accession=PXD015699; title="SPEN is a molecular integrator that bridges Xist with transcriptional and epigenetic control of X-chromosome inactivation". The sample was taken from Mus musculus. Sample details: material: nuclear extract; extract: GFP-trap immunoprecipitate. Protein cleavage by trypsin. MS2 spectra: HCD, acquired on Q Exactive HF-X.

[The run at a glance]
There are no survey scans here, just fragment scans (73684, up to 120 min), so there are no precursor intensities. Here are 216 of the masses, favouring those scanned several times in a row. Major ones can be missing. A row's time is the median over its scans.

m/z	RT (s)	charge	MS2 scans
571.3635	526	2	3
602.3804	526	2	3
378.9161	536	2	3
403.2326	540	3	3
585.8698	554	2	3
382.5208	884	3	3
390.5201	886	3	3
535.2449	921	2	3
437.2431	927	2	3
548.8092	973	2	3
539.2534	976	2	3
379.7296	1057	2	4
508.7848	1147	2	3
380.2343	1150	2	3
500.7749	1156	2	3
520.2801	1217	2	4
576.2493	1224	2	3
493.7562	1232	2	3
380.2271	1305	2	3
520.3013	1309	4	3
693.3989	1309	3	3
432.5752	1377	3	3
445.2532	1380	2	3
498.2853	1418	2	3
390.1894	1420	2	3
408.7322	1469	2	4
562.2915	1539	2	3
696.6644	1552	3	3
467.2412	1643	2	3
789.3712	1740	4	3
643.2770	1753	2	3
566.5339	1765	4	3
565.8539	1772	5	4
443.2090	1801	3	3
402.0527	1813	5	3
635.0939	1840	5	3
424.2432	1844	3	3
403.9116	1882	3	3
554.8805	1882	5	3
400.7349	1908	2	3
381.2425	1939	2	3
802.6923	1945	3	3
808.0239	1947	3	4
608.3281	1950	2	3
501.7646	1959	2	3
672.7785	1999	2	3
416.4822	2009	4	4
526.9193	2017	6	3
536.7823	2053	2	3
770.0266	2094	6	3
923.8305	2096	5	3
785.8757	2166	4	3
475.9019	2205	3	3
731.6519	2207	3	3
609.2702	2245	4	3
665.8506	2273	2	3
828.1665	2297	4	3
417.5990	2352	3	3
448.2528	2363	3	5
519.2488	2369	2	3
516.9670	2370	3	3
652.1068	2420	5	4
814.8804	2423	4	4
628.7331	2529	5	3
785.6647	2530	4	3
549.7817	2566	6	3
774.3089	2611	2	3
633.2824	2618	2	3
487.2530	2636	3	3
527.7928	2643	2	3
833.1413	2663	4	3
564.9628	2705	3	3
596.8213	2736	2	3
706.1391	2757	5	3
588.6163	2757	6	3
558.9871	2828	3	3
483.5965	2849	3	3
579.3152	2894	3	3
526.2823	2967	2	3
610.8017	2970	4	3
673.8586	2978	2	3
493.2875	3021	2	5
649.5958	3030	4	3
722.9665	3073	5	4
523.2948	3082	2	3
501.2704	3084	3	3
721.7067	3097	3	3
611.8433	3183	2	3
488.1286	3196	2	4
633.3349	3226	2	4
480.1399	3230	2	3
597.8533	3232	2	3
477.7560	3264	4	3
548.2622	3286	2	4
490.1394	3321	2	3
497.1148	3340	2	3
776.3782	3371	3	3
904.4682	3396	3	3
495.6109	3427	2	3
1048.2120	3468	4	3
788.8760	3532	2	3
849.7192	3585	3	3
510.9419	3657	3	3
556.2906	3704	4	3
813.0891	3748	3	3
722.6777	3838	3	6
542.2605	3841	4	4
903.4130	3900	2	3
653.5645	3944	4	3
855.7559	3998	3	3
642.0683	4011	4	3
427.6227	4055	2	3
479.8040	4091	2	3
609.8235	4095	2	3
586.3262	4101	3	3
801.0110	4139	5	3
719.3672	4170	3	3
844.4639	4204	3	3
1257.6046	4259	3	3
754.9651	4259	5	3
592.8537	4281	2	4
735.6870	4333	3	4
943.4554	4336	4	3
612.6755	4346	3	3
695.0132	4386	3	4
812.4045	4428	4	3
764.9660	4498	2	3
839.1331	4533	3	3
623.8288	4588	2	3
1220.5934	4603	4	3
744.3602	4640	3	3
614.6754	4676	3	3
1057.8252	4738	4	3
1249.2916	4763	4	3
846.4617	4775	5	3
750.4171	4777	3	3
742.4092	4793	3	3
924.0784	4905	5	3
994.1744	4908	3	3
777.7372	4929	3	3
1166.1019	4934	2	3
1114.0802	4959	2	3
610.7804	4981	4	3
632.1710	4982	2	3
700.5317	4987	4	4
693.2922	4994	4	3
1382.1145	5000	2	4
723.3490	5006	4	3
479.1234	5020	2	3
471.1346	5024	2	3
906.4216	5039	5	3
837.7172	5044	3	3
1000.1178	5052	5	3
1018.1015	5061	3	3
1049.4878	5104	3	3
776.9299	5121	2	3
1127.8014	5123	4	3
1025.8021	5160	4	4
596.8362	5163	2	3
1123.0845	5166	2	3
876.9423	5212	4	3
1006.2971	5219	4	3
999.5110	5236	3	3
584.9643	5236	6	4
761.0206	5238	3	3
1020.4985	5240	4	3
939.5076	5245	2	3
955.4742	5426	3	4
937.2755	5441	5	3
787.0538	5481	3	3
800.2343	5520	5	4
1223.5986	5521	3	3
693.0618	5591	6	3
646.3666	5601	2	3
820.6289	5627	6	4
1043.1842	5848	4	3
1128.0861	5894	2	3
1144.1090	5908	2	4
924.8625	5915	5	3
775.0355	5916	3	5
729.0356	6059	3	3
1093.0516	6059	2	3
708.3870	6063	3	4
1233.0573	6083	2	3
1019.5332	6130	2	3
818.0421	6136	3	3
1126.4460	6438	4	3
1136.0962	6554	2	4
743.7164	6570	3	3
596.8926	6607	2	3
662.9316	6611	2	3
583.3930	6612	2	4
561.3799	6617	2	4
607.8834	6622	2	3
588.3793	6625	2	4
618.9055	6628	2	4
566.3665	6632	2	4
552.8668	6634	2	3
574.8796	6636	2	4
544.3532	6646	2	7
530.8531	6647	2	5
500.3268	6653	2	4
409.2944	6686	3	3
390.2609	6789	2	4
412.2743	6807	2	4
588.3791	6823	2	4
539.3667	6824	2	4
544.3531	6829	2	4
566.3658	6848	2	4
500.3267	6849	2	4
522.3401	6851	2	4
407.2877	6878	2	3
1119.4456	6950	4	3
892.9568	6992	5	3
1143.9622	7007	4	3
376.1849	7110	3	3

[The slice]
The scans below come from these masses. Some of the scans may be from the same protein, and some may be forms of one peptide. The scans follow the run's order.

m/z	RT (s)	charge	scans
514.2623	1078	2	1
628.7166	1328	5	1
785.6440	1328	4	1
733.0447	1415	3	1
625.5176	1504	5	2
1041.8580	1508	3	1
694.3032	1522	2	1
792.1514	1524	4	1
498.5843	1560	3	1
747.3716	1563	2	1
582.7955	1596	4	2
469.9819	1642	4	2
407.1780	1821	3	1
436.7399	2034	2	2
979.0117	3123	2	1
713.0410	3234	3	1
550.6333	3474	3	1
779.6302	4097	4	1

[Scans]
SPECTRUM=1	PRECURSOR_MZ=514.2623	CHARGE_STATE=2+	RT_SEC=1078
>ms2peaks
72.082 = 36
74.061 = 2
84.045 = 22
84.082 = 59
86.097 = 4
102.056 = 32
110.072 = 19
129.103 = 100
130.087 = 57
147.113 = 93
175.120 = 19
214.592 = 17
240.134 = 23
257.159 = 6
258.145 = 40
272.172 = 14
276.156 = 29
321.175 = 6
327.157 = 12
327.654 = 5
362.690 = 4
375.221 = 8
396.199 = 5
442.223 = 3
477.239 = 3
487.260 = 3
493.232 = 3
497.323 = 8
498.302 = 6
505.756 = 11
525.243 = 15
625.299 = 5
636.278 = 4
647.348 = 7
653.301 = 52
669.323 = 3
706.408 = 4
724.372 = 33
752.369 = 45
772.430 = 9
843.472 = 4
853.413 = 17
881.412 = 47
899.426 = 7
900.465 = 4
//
Putative IDs:
#1 [Gln->pyro-Glu]-QQREQVEK (prob. 99%)
Explained peaks: 72.082 is immonium V; 84.045 is a1; 84.082 is immonium K-NH3; 102.056 is immonium E; 129.103 is y1-H2O; 130.087 is y1-NH3; 147.113 is y1; 258.145 is y2-H2O; 276.156 is y2; 327.157 is b5²⁺; 375.221 is y3; 396.199 is b3; 525.243 is b4; 636.278 is b5-NH3; 653.301 is b5; 724.372 is a6; 752.369 is b6; 853.413 is a7; 881.412 is b7

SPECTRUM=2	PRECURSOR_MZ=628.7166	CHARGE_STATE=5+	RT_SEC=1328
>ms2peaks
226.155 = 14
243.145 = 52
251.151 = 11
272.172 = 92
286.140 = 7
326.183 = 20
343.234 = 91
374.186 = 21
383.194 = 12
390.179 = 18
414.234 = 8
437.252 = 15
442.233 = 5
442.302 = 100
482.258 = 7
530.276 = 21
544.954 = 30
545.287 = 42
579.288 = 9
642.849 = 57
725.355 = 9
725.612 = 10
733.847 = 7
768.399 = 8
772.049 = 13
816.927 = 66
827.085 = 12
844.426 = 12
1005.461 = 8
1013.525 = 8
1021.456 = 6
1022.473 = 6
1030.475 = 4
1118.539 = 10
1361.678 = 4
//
Putative IDs:
#1 GGKMPGGPKPGGGPGM[Oxidation]GAPGGHPKPPHRGGGEPR (prob. 40%)
#2 GGKM[Oxidation]PGGPKPGGGPGMGAPGGHPKPPHRGGGEPR (prob. 20%)
#3 something else (prob. 40%)
Explained peaks, assuming the first: 226.155 is internal PK; 243.145 is b3; 272.172 is y2; 374.186 is b4; 437.252 is internal PGGPK; 530.276 is y10²⁺; 544.954 is y16³⁺; 545.287 is y16³⁺ M+1; 642.849 is y12²⁺; 768.399 is y15²⁺; 816.927 is y16²⁺

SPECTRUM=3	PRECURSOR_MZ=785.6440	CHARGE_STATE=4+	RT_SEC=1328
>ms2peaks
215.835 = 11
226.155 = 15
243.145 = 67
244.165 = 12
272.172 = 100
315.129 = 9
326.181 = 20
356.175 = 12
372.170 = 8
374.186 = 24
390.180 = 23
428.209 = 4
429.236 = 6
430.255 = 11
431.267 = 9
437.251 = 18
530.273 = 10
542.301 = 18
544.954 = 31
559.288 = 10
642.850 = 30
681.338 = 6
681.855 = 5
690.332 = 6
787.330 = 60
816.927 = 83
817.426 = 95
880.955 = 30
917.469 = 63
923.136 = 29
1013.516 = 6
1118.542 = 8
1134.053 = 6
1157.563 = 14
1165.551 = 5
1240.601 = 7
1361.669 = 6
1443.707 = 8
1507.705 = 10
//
Putative IDs:
#1 GGKM[Oxidation]PGGPKPGGGPGMGAPGGHPKPPHRGGGEPR (prob. 35%)
#2 GGKMPGGPKPGGGPGM[Oxidation]GAPGGHPKPPHRGGGEPR (prob. 25%)
#3 something else (prob. 40%)
Explained peaks, assuming the first: 226.155 is internal PK; 243.145 is b3; 272.172 is y2; 326.181 is b4-CH4SO; 372.170 is b4-H2O; 390.180 is b4; 437.251 is internal PGGPK; 530.273 is y10²⁺; 544.954 is y16³⁺; 642.850 is y12²⁺; 690.332 is b16²⁺; 816.927 is y16²⁺; 817.426 is y16²⁺ M+1; 880.955 is y18²⁺; 917.469 is y30³⁺; 1157.563 is y25²⁺; 1443.707 is b18-CH4SO; 1507.705 is b18

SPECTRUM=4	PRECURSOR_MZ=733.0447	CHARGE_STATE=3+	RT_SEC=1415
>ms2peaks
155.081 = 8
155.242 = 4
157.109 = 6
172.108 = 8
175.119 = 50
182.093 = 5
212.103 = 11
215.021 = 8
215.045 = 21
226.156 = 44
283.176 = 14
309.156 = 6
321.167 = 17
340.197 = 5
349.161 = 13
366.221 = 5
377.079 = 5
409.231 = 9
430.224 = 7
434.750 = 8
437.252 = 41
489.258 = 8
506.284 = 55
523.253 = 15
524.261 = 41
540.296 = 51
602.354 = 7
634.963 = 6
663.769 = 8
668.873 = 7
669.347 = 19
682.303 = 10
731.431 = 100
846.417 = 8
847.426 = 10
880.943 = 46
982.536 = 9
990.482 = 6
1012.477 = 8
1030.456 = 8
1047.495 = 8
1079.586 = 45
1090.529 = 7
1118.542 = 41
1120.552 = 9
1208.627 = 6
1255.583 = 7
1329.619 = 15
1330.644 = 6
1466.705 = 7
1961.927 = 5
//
Putative IDs:
#1 PGGPKPGGGPGMGAPGGHPKPPHR (prob. 99%)
Explained peaks: 155.081 is b2; 157.109 is y1-H2O; 175.119 is y1; 212.103 is b3; 226.156 is internal PK; 283.176 is internal GPK; 309.156 is b4; 340.197 is internal GGPK; 349.161 is internal PGGH; 366.221 is y6²⁺; 409.231 is y3; 430.224 is b11²⁺; 434.750 is y7²⁺; 437.252 is b5; 489.258 is y4-NH3; 506.284 is y4; 524.261 is b13²⁺; 540.296 is y10²⁺; 731.431 is y6; 880.943 is y19²⁺; 982.536 is y9; 990.482 is b12; 1047.495 is b13; 1079.586 is y10; 1118.542 is b14; 1255.583 is b16-NH3; 1466.705 is b18

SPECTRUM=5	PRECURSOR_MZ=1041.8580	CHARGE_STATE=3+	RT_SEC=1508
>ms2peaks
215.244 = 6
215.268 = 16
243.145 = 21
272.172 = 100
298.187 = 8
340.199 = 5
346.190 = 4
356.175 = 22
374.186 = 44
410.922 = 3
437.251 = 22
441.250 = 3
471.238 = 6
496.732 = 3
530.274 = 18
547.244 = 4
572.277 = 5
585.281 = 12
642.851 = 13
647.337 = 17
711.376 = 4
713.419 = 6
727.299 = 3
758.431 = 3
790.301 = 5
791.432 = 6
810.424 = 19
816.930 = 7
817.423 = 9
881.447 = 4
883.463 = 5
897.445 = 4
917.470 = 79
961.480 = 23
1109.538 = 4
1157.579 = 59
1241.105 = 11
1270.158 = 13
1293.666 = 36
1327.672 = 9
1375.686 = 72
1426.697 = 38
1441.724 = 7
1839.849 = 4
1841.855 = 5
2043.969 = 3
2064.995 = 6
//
Putative IDs:
#1 GGKMPGGPKPGGGPGMGAPGGHPKPPHRGGGEPR (prob. 90%)
Explained peaks: 243.145 is b3; 272.172 is y2; 340.199 is internal GGPK; 346.190 is a4; 356.175 is b4-H2O; 374.186 is b4; 437.251 is internal PGGPK; 471.238 is b5; 530.274 is y10²⁺; 572.277 is y6; 585.281 is b7; 642.851 is y12²⁺; 711.376 is y13²⁺; 713.419 is internal PKPPHR; 810.424 is b9; 816.930 is y16²⁺; 1157.579 is y25²⁺; 1270.158 is y27²⁺; 1375.686 is y30²⁺; 1426.697 is b32²⁺; 1839.849 is b22; 2064.995 is b24

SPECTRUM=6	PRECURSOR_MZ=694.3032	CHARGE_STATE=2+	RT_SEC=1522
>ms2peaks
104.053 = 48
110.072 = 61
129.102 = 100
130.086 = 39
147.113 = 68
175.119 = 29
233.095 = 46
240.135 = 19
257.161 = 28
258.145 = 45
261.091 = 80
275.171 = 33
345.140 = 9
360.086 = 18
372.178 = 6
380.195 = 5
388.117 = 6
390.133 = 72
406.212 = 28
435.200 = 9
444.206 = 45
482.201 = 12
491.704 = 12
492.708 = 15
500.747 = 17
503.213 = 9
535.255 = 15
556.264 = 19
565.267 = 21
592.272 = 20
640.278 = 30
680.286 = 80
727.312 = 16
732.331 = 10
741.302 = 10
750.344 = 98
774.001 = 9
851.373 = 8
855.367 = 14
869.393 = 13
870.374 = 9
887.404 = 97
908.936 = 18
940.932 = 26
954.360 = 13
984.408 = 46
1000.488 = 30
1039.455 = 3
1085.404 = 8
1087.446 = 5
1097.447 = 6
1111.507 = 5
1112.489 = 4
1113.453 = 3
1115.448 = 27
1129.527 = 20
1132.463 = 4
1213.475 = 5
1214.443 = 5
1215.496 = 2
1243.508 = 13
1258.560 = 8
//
Putative IDs:
#1 M[Oxidation]E[Dehydrated]ELHSQEMQK (prob. 85%)
#2 something else (prob. 15%)
Explained peaks: 104.053 is immonium M; 110.072 is immonium H; 129.102 is y1-H2O; 130.086 is y1-NH3; 147.113 is y1; 233.095 is internal EM-CO; 257.161 is y2-H2O; 258.145 is y2-NH3; 261.091 is internal EM; 275.171 is y2; 345.140 is internal SQE; 380.195 is internal ELH; 388.117 is b3; 406.212 is y3; 435.200 is y7-H2O²⁺; 444.206 is y7²⁺; 482.201 is internal HSQE; 491.704 is b8²⁺; 500.747 is y8²⁺; 535.255 is y4; 556.264 is y9-H2O²⁺; 565.267 is y9²⁺; 732.331 is y6-H2O; 750.344 is y6; 869.393 is y7-H2O; 870.374 is y7-NH3; 887.404 is y7; 1000.488 is y8; 1129.527 is y9

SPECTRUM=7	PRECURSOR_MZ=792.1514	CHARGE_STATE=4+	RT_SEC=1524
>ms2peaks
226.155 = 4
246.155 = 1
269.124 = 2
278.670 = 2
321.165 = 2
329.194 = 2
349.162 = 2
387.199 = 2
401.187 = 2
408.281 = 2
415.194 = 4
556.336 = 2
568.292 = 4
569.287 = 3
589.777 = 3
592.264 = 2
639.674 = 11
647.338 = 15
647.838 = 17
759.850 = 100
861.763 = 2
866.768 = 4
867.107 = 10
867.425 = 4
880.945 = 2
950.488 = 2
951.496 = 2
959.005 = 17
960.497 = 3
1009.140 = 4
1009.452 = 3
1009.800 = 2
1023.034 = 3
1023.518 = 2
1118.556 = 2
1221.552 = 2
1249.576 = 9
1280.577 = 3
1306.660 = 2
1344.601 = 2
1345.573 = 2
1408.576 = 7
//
Putative IDs:
#1 MPGGPKPGGGPGMGAPGGHPKPPHRGGGEPR[Methyl]GGR (prob. 25%)
#2 MPGGPKPGGGPGMGAPGGHPKPPHRGGGEPRGGR[Methyl] (prob. 10%)
#3 something else (prob. 65%)
Explained peaks, assuming the first: 269.124 is internal PGGG; 278.670 is y5²⁺; 349.162 is internal PGGH; 556.336 is y5; 568.292 is b6; 589.777 is b14²⁺; 639.674 is y19³⁺; 647.338 is b7-H2O; 866.768 is y28³⁺; 867.107 is y28³⁺ M+1; 950.488 is y19-NH3²⁺; 959.005 is y19²⁺; 1023.034 is y21²⁺; 1249.576 is b15

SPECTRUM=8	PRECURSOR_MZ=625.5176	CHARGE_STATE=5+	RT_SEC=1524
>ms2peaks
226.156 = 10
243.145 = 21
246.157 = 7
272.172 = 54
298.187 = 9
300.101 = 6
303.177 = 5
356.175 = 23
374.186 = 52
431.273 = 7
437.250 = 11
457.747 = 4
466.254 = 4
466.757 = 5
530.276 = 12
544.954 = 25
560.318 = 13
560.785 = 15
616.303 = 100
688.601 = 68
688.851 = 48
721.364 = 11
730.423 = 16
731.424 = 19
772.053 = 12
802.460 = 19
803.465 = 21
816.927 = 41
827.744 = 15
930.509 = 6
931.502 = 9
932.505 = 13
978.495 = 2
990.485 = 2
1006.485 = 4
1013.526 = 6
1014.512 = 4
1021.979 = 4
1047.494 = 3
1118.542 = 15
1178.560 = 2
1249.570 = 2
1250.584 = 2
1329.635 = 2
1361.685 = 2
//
Same neutral mass as scan 5, in a different charge state and at about the same time. Shared peaks include scan 5's b3, b4, y2, y10²⁺ and y16²⁺.
Putative IDs:
#1 GGKMPGGPKPGGGPGMGAPGGHPKPPHRGGGEPR (prob. 60%)
#2 something else (prob. 40%)
Explained peaks: 243.145 is b3; 272.172 is y2; 356.175 is b4-H2O; 374.186 is b4; 437.250 is internal PGGPK; 530.276 is y10²⁺; 544.954 is y16³⁺; 721.364 is b25³⁺; 772.053 is y25³⁺; 816.927 is y16²⁺; 1014.512 is y21-H2O²⁺

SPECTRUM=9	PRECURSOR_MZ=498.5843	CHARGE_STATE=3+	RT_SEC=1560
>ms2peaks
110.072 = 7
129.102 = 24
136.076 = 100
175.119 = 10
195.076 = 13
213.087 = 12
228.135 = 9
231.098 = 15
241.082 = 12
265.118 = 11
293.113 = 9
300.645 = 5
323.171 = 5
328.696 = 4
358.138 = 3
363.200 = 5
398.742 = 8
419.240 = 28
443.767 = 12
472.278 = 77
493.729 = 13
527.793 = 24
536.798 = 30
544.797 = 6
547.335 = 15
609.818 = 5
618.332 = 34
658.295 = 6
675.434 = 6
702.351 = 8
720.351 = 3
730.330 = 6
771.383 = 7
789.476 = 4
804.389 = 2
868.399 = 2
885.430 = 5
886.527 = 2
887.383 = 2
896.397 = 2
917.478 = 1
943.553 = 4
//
Putative IDs:
#1 EEYEGPNKKPRF (prob. 99%)
Explained peaks: 136.076 is immonium Y; 231.098 is a2; 241.082 is b2-H2O; 265.118 is internal EY-CO; 293.113 is internal EY; 419.240 is y3; 443.767 is y7²⁺; 472.278 is y8²⁺; 527.793 is y9-H2O²⁺; 536.798 is y9²⁺; 547.335 is y4; 609.818 is y10-NH3²⁺; 618.332 is y10²⁺; 675.434 is y5; 789.476 is y6; 886.527 is y7; 943.553 is y8

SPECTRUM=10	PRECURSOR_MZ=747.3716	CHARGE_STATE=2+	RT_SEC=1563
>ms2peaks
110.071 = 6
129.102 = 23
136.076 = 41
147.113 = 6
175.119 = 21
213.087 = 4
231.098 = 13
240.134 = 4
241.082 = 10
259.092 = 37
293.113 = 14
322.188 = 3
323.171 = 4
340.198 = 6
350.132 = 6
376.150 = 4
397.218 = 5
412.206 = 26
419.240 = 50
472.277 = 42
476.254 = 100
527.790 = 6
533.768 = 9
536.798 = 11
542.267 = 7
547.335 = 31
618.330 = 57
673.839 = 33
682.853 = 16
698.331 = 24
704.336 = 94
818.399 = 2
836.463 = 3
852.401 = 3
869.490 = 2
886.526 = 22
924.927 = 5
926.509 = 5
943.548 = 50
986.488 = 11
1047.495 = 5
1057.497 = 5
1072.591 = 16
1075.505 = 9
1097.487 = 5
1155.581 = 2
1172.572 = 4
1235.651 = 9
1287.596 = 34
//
Same neutral mass as scan 9, at another charge and at about the same time. Recurring here: scan 9's y3, y4, y7, y8, y8²⁺, y9²⁺ and y10²⁺.
Putative IDs:
#1 EEYEGPNKKPRF (prob. 99%)
Explained peaks: 136.076 is immonium Y; 231.098 is a2; 241.082 is b2-H2O; 259.092 is b2; 293.113 is internal EY; 322.188 is y2; 340.198 is internal PNK; 350.132 is internal YEG; 397.218 is internal GPNK; 419.240 is y3; 472.277 is y8²⁺; 527.790 is y9-H2O²⁺; 536.798 is y9²⁺; 547.335 is y4; 618.330 is y10²⁺; 682.853 is y11²⁺; 886.526 is y7; 943.548 is y8; 1057.497 is b9-H2O; 1072.591 is y9; 1075.505 is b9; 1235.651 is y10

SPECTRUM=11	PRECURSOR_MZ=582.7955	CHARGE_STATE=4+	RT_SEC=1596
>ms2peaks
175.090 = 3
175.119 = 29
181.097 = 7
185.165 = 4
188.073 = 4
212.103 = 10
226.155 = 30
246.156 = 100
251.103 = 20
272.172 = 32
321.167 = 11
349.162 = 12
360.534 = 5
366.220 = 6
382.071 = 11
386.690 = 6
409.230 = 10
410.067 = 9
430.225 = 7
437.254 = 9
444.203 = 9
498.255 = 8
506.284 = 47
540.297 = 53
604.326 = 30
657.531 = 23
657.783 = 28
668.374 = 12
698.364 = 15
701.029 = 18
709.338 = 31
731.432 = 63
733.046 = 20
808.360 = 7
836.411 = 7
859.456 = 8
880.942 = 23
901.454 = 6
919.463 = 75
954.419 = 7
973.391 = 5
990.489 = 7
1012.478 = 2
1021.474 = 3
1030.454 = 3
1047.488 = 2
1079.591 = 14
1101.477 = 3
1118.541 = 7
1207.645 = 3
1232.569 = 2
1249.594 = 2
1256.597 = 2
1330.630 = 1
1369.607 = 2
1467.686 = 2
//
Against scan 4, the neutral mass is about 131.04 Da heavier. Recurring here: scan 4's y1, y3, y4, y6, y6²⁺, y10, y10²⁺ and y19²⁺. Shifted by that mass: scan 4's b14 to 1249.594 (b15 here).
Putative IDs:
#1 MPGGPKPGGGPGMGAPGGHPKPPHR (prob. 90%)
Explained peaks: 175.119 is y1; 212.103 is internal PGG; 349.162 is internal PGGH; 360.534 is y10³⁺; 366.220 is y6²⁺; 409.230 is y3; 437.254 is internal PGGPK; 498.255 is y15³⁺; 506.284 is y4; 540.297 is y10²⁺; 604.326 is y12²⁺; 698.364 is y14²⁺; 731.432 is y6; 733.046 is y24³⁺; 836.411 is b10; 880.942 is y19²⁺; 990.489 is b12; 1079.591 is y10; 1207.645 is y12; 1232.569 is b15-NH3; 1249.594 is b15

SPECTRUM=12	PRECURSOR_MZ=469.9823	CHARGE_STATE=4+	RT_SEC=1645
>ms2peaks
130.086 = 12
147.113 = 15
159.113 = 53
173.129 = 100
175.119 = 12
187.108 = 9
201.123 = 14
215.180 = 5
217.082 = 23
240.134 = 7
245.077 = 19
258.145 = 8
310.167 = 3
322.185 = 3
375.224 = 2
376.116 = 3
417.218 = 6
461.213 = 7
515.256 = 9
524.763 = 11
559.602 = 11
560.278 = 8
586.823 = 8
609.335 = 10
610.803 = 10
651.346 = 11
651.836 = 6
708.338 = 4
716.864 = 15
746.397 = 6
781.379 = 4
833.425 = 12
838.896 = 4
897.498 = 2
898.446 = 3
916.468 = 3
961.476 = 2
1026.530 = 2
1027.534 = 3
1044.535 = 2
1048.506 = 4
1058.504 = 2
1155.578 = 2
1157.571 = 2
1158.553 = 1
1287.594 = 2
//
Putative IDs:
#1 SLDEMEKQQREQVEK (prob. 99%)
Explained peaks: 130.086 is y1-NH3; 147.113 is y1; 173.129 is a2; 201.123 is b2; 217.082 is internal DE-CO; 245.077 is internal DE; 258.145 is y2-H2O; 375.224 is y3; 376.116 is internal DEM; 559.602 is y13³⁺; 586.823 is y9²⁺; 651.346 is y10²⁺; 716.864 is y11²⁺; 781.379 is y12²⁺; 838.896 is y13²⁺; 1026.530 is y8-H2O; 1027.534 is y8-H2O M+1; 1044.535 is y8

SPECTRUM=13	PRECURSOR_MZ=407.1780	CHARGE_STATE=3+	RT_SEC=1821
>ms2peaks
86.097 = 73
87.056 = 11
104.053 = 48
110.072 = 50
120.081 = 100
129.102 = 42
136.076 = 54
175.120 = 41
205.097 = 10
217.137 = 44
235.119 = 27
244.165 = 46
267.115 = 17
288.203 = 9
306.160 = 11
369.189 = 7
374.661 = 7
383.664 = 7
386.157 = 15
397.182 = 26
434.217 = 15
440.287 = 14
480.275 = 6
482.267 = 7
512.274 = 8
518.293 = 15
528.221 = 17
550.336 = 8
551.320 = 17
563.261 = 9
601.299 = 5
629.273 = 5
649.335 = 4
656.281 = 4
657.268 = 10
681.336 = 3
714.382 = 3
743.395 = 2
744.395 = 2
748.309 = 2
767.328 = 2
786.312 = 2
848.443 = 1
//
Putative IDs:
#1 [Gln->pyro-Glu]-QREMEEQMR (prob. 99%)
Explained peaks: 104.053 is immonium M; 175.120 is y1; 306.160 is y2; 369.189 is a3; 397.182 is b3; 434.217 is y3; 528.221 is b4; 563.261 is y4; 629.273 is a5; 657.268 is b5; 786.312 is b6

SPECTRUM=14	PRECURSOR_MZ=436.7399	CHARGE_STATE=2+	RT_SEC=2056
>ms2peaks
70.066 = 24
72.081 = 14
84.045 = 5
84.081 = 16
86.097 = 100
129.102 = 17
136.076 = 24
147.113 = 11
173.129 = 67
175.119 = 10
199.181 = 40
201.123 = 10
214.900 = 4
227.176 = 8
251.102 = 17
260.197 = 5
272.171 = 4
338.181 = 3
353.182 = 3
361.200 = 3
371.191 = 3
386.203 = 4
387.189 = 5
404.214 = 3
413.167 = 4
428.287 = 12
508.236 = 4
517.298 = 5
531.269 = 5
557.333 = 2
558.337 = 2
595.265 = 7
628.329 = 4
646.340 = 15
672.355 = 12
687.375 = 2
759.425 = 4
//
Putative IDs:
#1 SLDEPALK (prob. 99%)
Explained peaks: 70.066 is immonium P; 84.045 is immonium E-H2O; 84.081 is immonium K-NH3; 86.097 is immonium L/I; 129.102 is y1-H2O; 147.113 is y1; 173.129 is a2; 201.123 is b2; 260.197 is y2; 413.167 is internal DEPA; 428.287 is y4; 557.333 is y5; 672.355 is y6
Probably mixed in: LIEIQEK (2+), giving 227.176 is b2; 404.214 is y3; 517.298 is y4; 646.340 is y5; 759.425 is y6

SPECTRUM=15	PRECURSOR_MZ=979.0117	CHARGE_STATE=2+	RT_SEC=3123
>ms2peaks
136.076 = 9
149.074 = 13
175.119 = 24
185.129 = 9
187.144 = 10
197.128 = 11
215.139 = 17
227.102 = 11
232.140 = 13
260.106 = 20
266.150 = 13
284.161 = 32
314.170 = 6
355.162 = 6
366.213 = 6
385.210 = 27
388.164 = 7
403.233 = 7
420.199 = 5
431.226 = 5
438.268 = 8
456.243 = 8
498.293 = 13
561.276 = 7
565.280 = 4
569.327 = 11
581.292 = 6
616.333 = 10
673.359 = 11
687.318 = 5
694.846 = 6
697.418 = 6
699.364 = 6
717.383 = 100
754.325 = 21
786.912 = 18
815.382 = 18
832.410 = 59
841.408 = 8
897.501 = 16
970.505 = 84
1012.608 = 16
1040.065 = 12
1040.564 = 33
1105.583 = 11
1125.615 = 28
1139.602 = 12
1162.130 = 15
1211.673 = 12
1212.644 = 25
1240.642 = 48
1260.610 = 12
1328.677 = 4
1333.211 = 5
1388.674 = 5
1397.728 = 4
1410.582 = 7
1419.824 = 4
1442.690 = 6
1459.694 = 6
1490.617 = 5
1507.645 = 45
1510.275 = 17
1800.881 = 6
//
Putative IDs:
#1 ALAEIAKAELDDTPMRGR (prob. 99%)
Explained peaks: 175.119 is y1; 185.129 is b2; 232.140 is y2; 314.170 is internal LAE; 385.210 is b4; 498.293 is b5; 569.327 is b6; 616.333 is y5; 694.846 is y12²⁺; 697.418 is b7; 699.364 is y6-H2O; 717.383 is y6; 786.912 is y14²⁺; 815.382 is y7-NH3; 832.410 is y7; 897.501 is b9; 970.505 is precursor-NH3²⁺; 1125.615 is b11; 1212.644 is a12; 1240.642 is b12; 1260.610 is y11; 1388.674 is y12; 1442.690 is y13-NH3

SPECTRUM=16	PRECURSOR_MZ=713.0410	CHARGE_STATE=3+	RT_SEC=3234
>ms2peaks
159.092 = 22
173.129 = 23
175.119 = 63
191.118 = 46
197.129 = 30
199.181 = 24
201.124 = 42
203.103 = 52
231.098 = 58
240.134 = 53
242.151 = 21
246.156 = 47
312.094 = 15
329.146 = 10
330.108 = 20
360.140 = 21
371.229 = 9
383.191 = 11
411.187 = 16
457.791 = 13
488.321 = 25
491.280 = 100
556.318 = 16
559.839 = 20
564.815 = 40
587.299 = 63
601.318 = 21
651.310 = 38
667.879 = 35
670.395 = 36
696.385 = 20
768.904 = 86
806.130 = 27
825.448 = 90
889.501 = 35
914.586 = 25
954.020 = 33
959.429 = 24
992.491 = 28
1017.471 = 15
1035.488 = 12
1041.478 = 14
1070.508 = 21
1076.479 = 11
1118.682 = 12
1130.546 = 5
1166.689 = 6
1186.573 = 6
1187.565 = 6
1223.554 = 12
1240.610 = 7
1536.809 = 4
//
Putative IDs:
#1 TEEKISDSEGFKANLSLLR (prob. 99%)
Explained peaks: 173.129 is internal IS-CO; 175.119 is y1; 201.124 is internal IS; 203.103 is a2; 231.098 is b2; 360.140 is b3; 371.229 is internal EKI; 457.791 is y8²⁺; 488.321 is y4; 559.839 is y10²⁺; 601.318 is b5; 667.879 is y12²⁺; 768.904 is y14²⁺; 825.448 is y15²⁺; 889.501 is y16²⁺; 914.586 is y8; 954.020 is y17²⁺; 1076.479 is b10; 1118.682 is y10; 1223.554 is b11; 1536.809 is y14

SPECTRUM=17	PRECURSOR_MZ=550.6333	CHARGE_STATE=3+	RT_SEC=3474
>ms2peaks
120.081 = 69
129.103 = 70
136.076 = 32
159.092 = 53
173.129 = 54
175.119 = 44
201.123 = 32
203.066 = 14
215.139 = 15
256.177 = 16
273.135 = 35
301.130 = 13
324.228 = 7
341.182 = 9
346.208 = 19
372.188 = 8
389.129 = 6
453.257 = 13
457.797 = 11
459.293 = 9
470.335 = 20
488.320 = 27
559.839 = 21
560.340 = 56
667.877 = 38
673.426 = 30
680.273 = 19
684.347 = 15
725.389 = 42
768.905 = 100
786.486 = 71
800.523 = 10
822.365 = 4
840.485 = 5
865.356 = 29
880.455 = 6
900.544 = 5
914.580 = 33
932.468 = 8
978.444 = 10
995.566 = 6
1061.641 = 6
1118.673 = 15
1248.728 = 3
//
Against scan 16, this peptide measures about 487.22 Da lighter. The peaks in common include scan 16's y1, y4, y8, y8²⁺, y10, y10²⁺, y12²⁺ and y14²⁺.
Putative IDs:
#1 ISDSEGFKANLSLLR (prob. 99%)
Explained peaks: 120.081 is immonium F; 173.129 is a2; 175.119 is y1; 201.123 is b2; 203.066 is internal SD; 389.129 is internal DSEG; 457.797 is y8²⁺; 488.320 is y4; 559.839 is y10²⁺; 667.877 is y12²⁺; 725.389 is y13²⁺; 768.905 is y14²⁺; 786.486 is y7; 914.580 is y8; 1061.641 is y9; 1118.673 is y10

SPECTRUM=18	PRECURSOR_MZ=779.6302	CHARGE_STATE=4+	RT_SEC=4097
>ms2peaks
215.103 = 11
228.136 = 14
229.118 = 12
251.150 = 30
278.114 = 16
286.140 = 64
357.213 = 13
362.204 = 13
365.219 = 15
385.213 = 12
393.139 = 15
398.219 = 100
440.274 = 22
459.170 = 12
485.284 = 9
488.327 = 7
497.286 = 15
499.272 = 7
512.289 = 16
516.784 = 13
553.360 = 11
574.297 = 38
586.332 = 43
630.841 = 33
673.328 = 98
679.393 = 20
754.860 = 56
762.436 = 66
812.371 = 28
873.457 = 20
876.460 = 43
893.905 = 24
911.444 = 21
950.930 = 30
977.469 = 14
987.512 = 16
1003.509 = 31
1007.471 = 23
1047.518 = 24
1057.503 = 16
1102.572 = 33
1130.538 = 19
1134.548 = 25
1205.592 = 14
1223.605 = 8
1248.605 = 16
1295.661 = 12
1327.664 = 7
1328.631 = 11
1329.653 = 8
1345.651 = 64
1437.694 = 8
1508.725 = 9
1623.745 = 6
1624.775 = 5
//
Putative IDs: no confident match

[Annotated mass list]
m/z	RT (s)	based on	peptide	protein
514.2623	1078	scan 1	[Gln->pyro-Glu]-QQREQVEK	Sfpq
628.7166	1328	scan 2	GGKMPGGPKPGGGPGM[Oxidation]GAPGGHPKPPHRGGGEPR (only a guess)	Sfpq, if the peptide is right
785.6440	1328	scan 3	GGKM[Oxidation]PGGPKPGGGPGMGAPGGHPKPPHRGGGEPR (only a guess)	Sfpq, if the peptide is right
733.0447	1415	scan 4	PGGPKPGGGPGMGAPGGHPKPPHR	Sfpq
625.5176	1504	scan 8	GGKMPGGPKPGGGPGMGAPGGHPKPPHRGGGEPR (uncertain)	Sfpq, if the peptide is right
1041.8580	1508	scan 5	GGKMPGGPKPGGGPGMGAPGGHPKPPHRGGGEPR	Sfpq
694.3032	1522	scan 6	M[Oxidation]E[Dehydrated]ELHSQEMQK	Sfpq
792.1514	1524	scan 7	MPGGPKPGGGPGMGAPGGHPKPPHRGGGEPR[Methyl]GGR (only a guess)	Sfpq, if the peptide is right
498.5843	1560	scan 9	EEYEGPNKKPRF	Sfpq
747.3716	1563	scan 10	EEYEGPNKKPRF	Sfpq
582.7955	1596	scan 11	MPGGPKPGGGPGMGAPGGHPKPPHR	Sfpq
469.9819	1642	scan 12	SLDEMEKQQREQVEK	Sfpq
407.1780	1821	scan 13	[Gln->pyro-Glu]-QREMEEQMR	Sfpq
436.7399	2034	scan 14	SLDEPALK	Med16
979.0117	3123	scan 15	ALAEIAKAELDDTPMRGR	Sfpq
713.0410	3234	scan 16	TEEKISDSEGFKANLSLLR	Sfpq
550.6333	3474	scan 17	ISDSEGFKANLSLLR	Sfpq
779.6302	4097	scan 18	no label	-

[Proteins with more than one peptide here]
- Scans 1, 4, 5, 6, 9, 10, 11, 12, 13, 15, 16 and 17: 11 peptides of Splicing factor, proline- and glutamine-rich (Sfpq, Q8VIJ6). These scans cover residues 201-234, 260-278, 335-352, 488-502, 541-551, 574-582 and 688-699 of its 699 residues. Scans 2, 3, 7 and 8 may belong here too.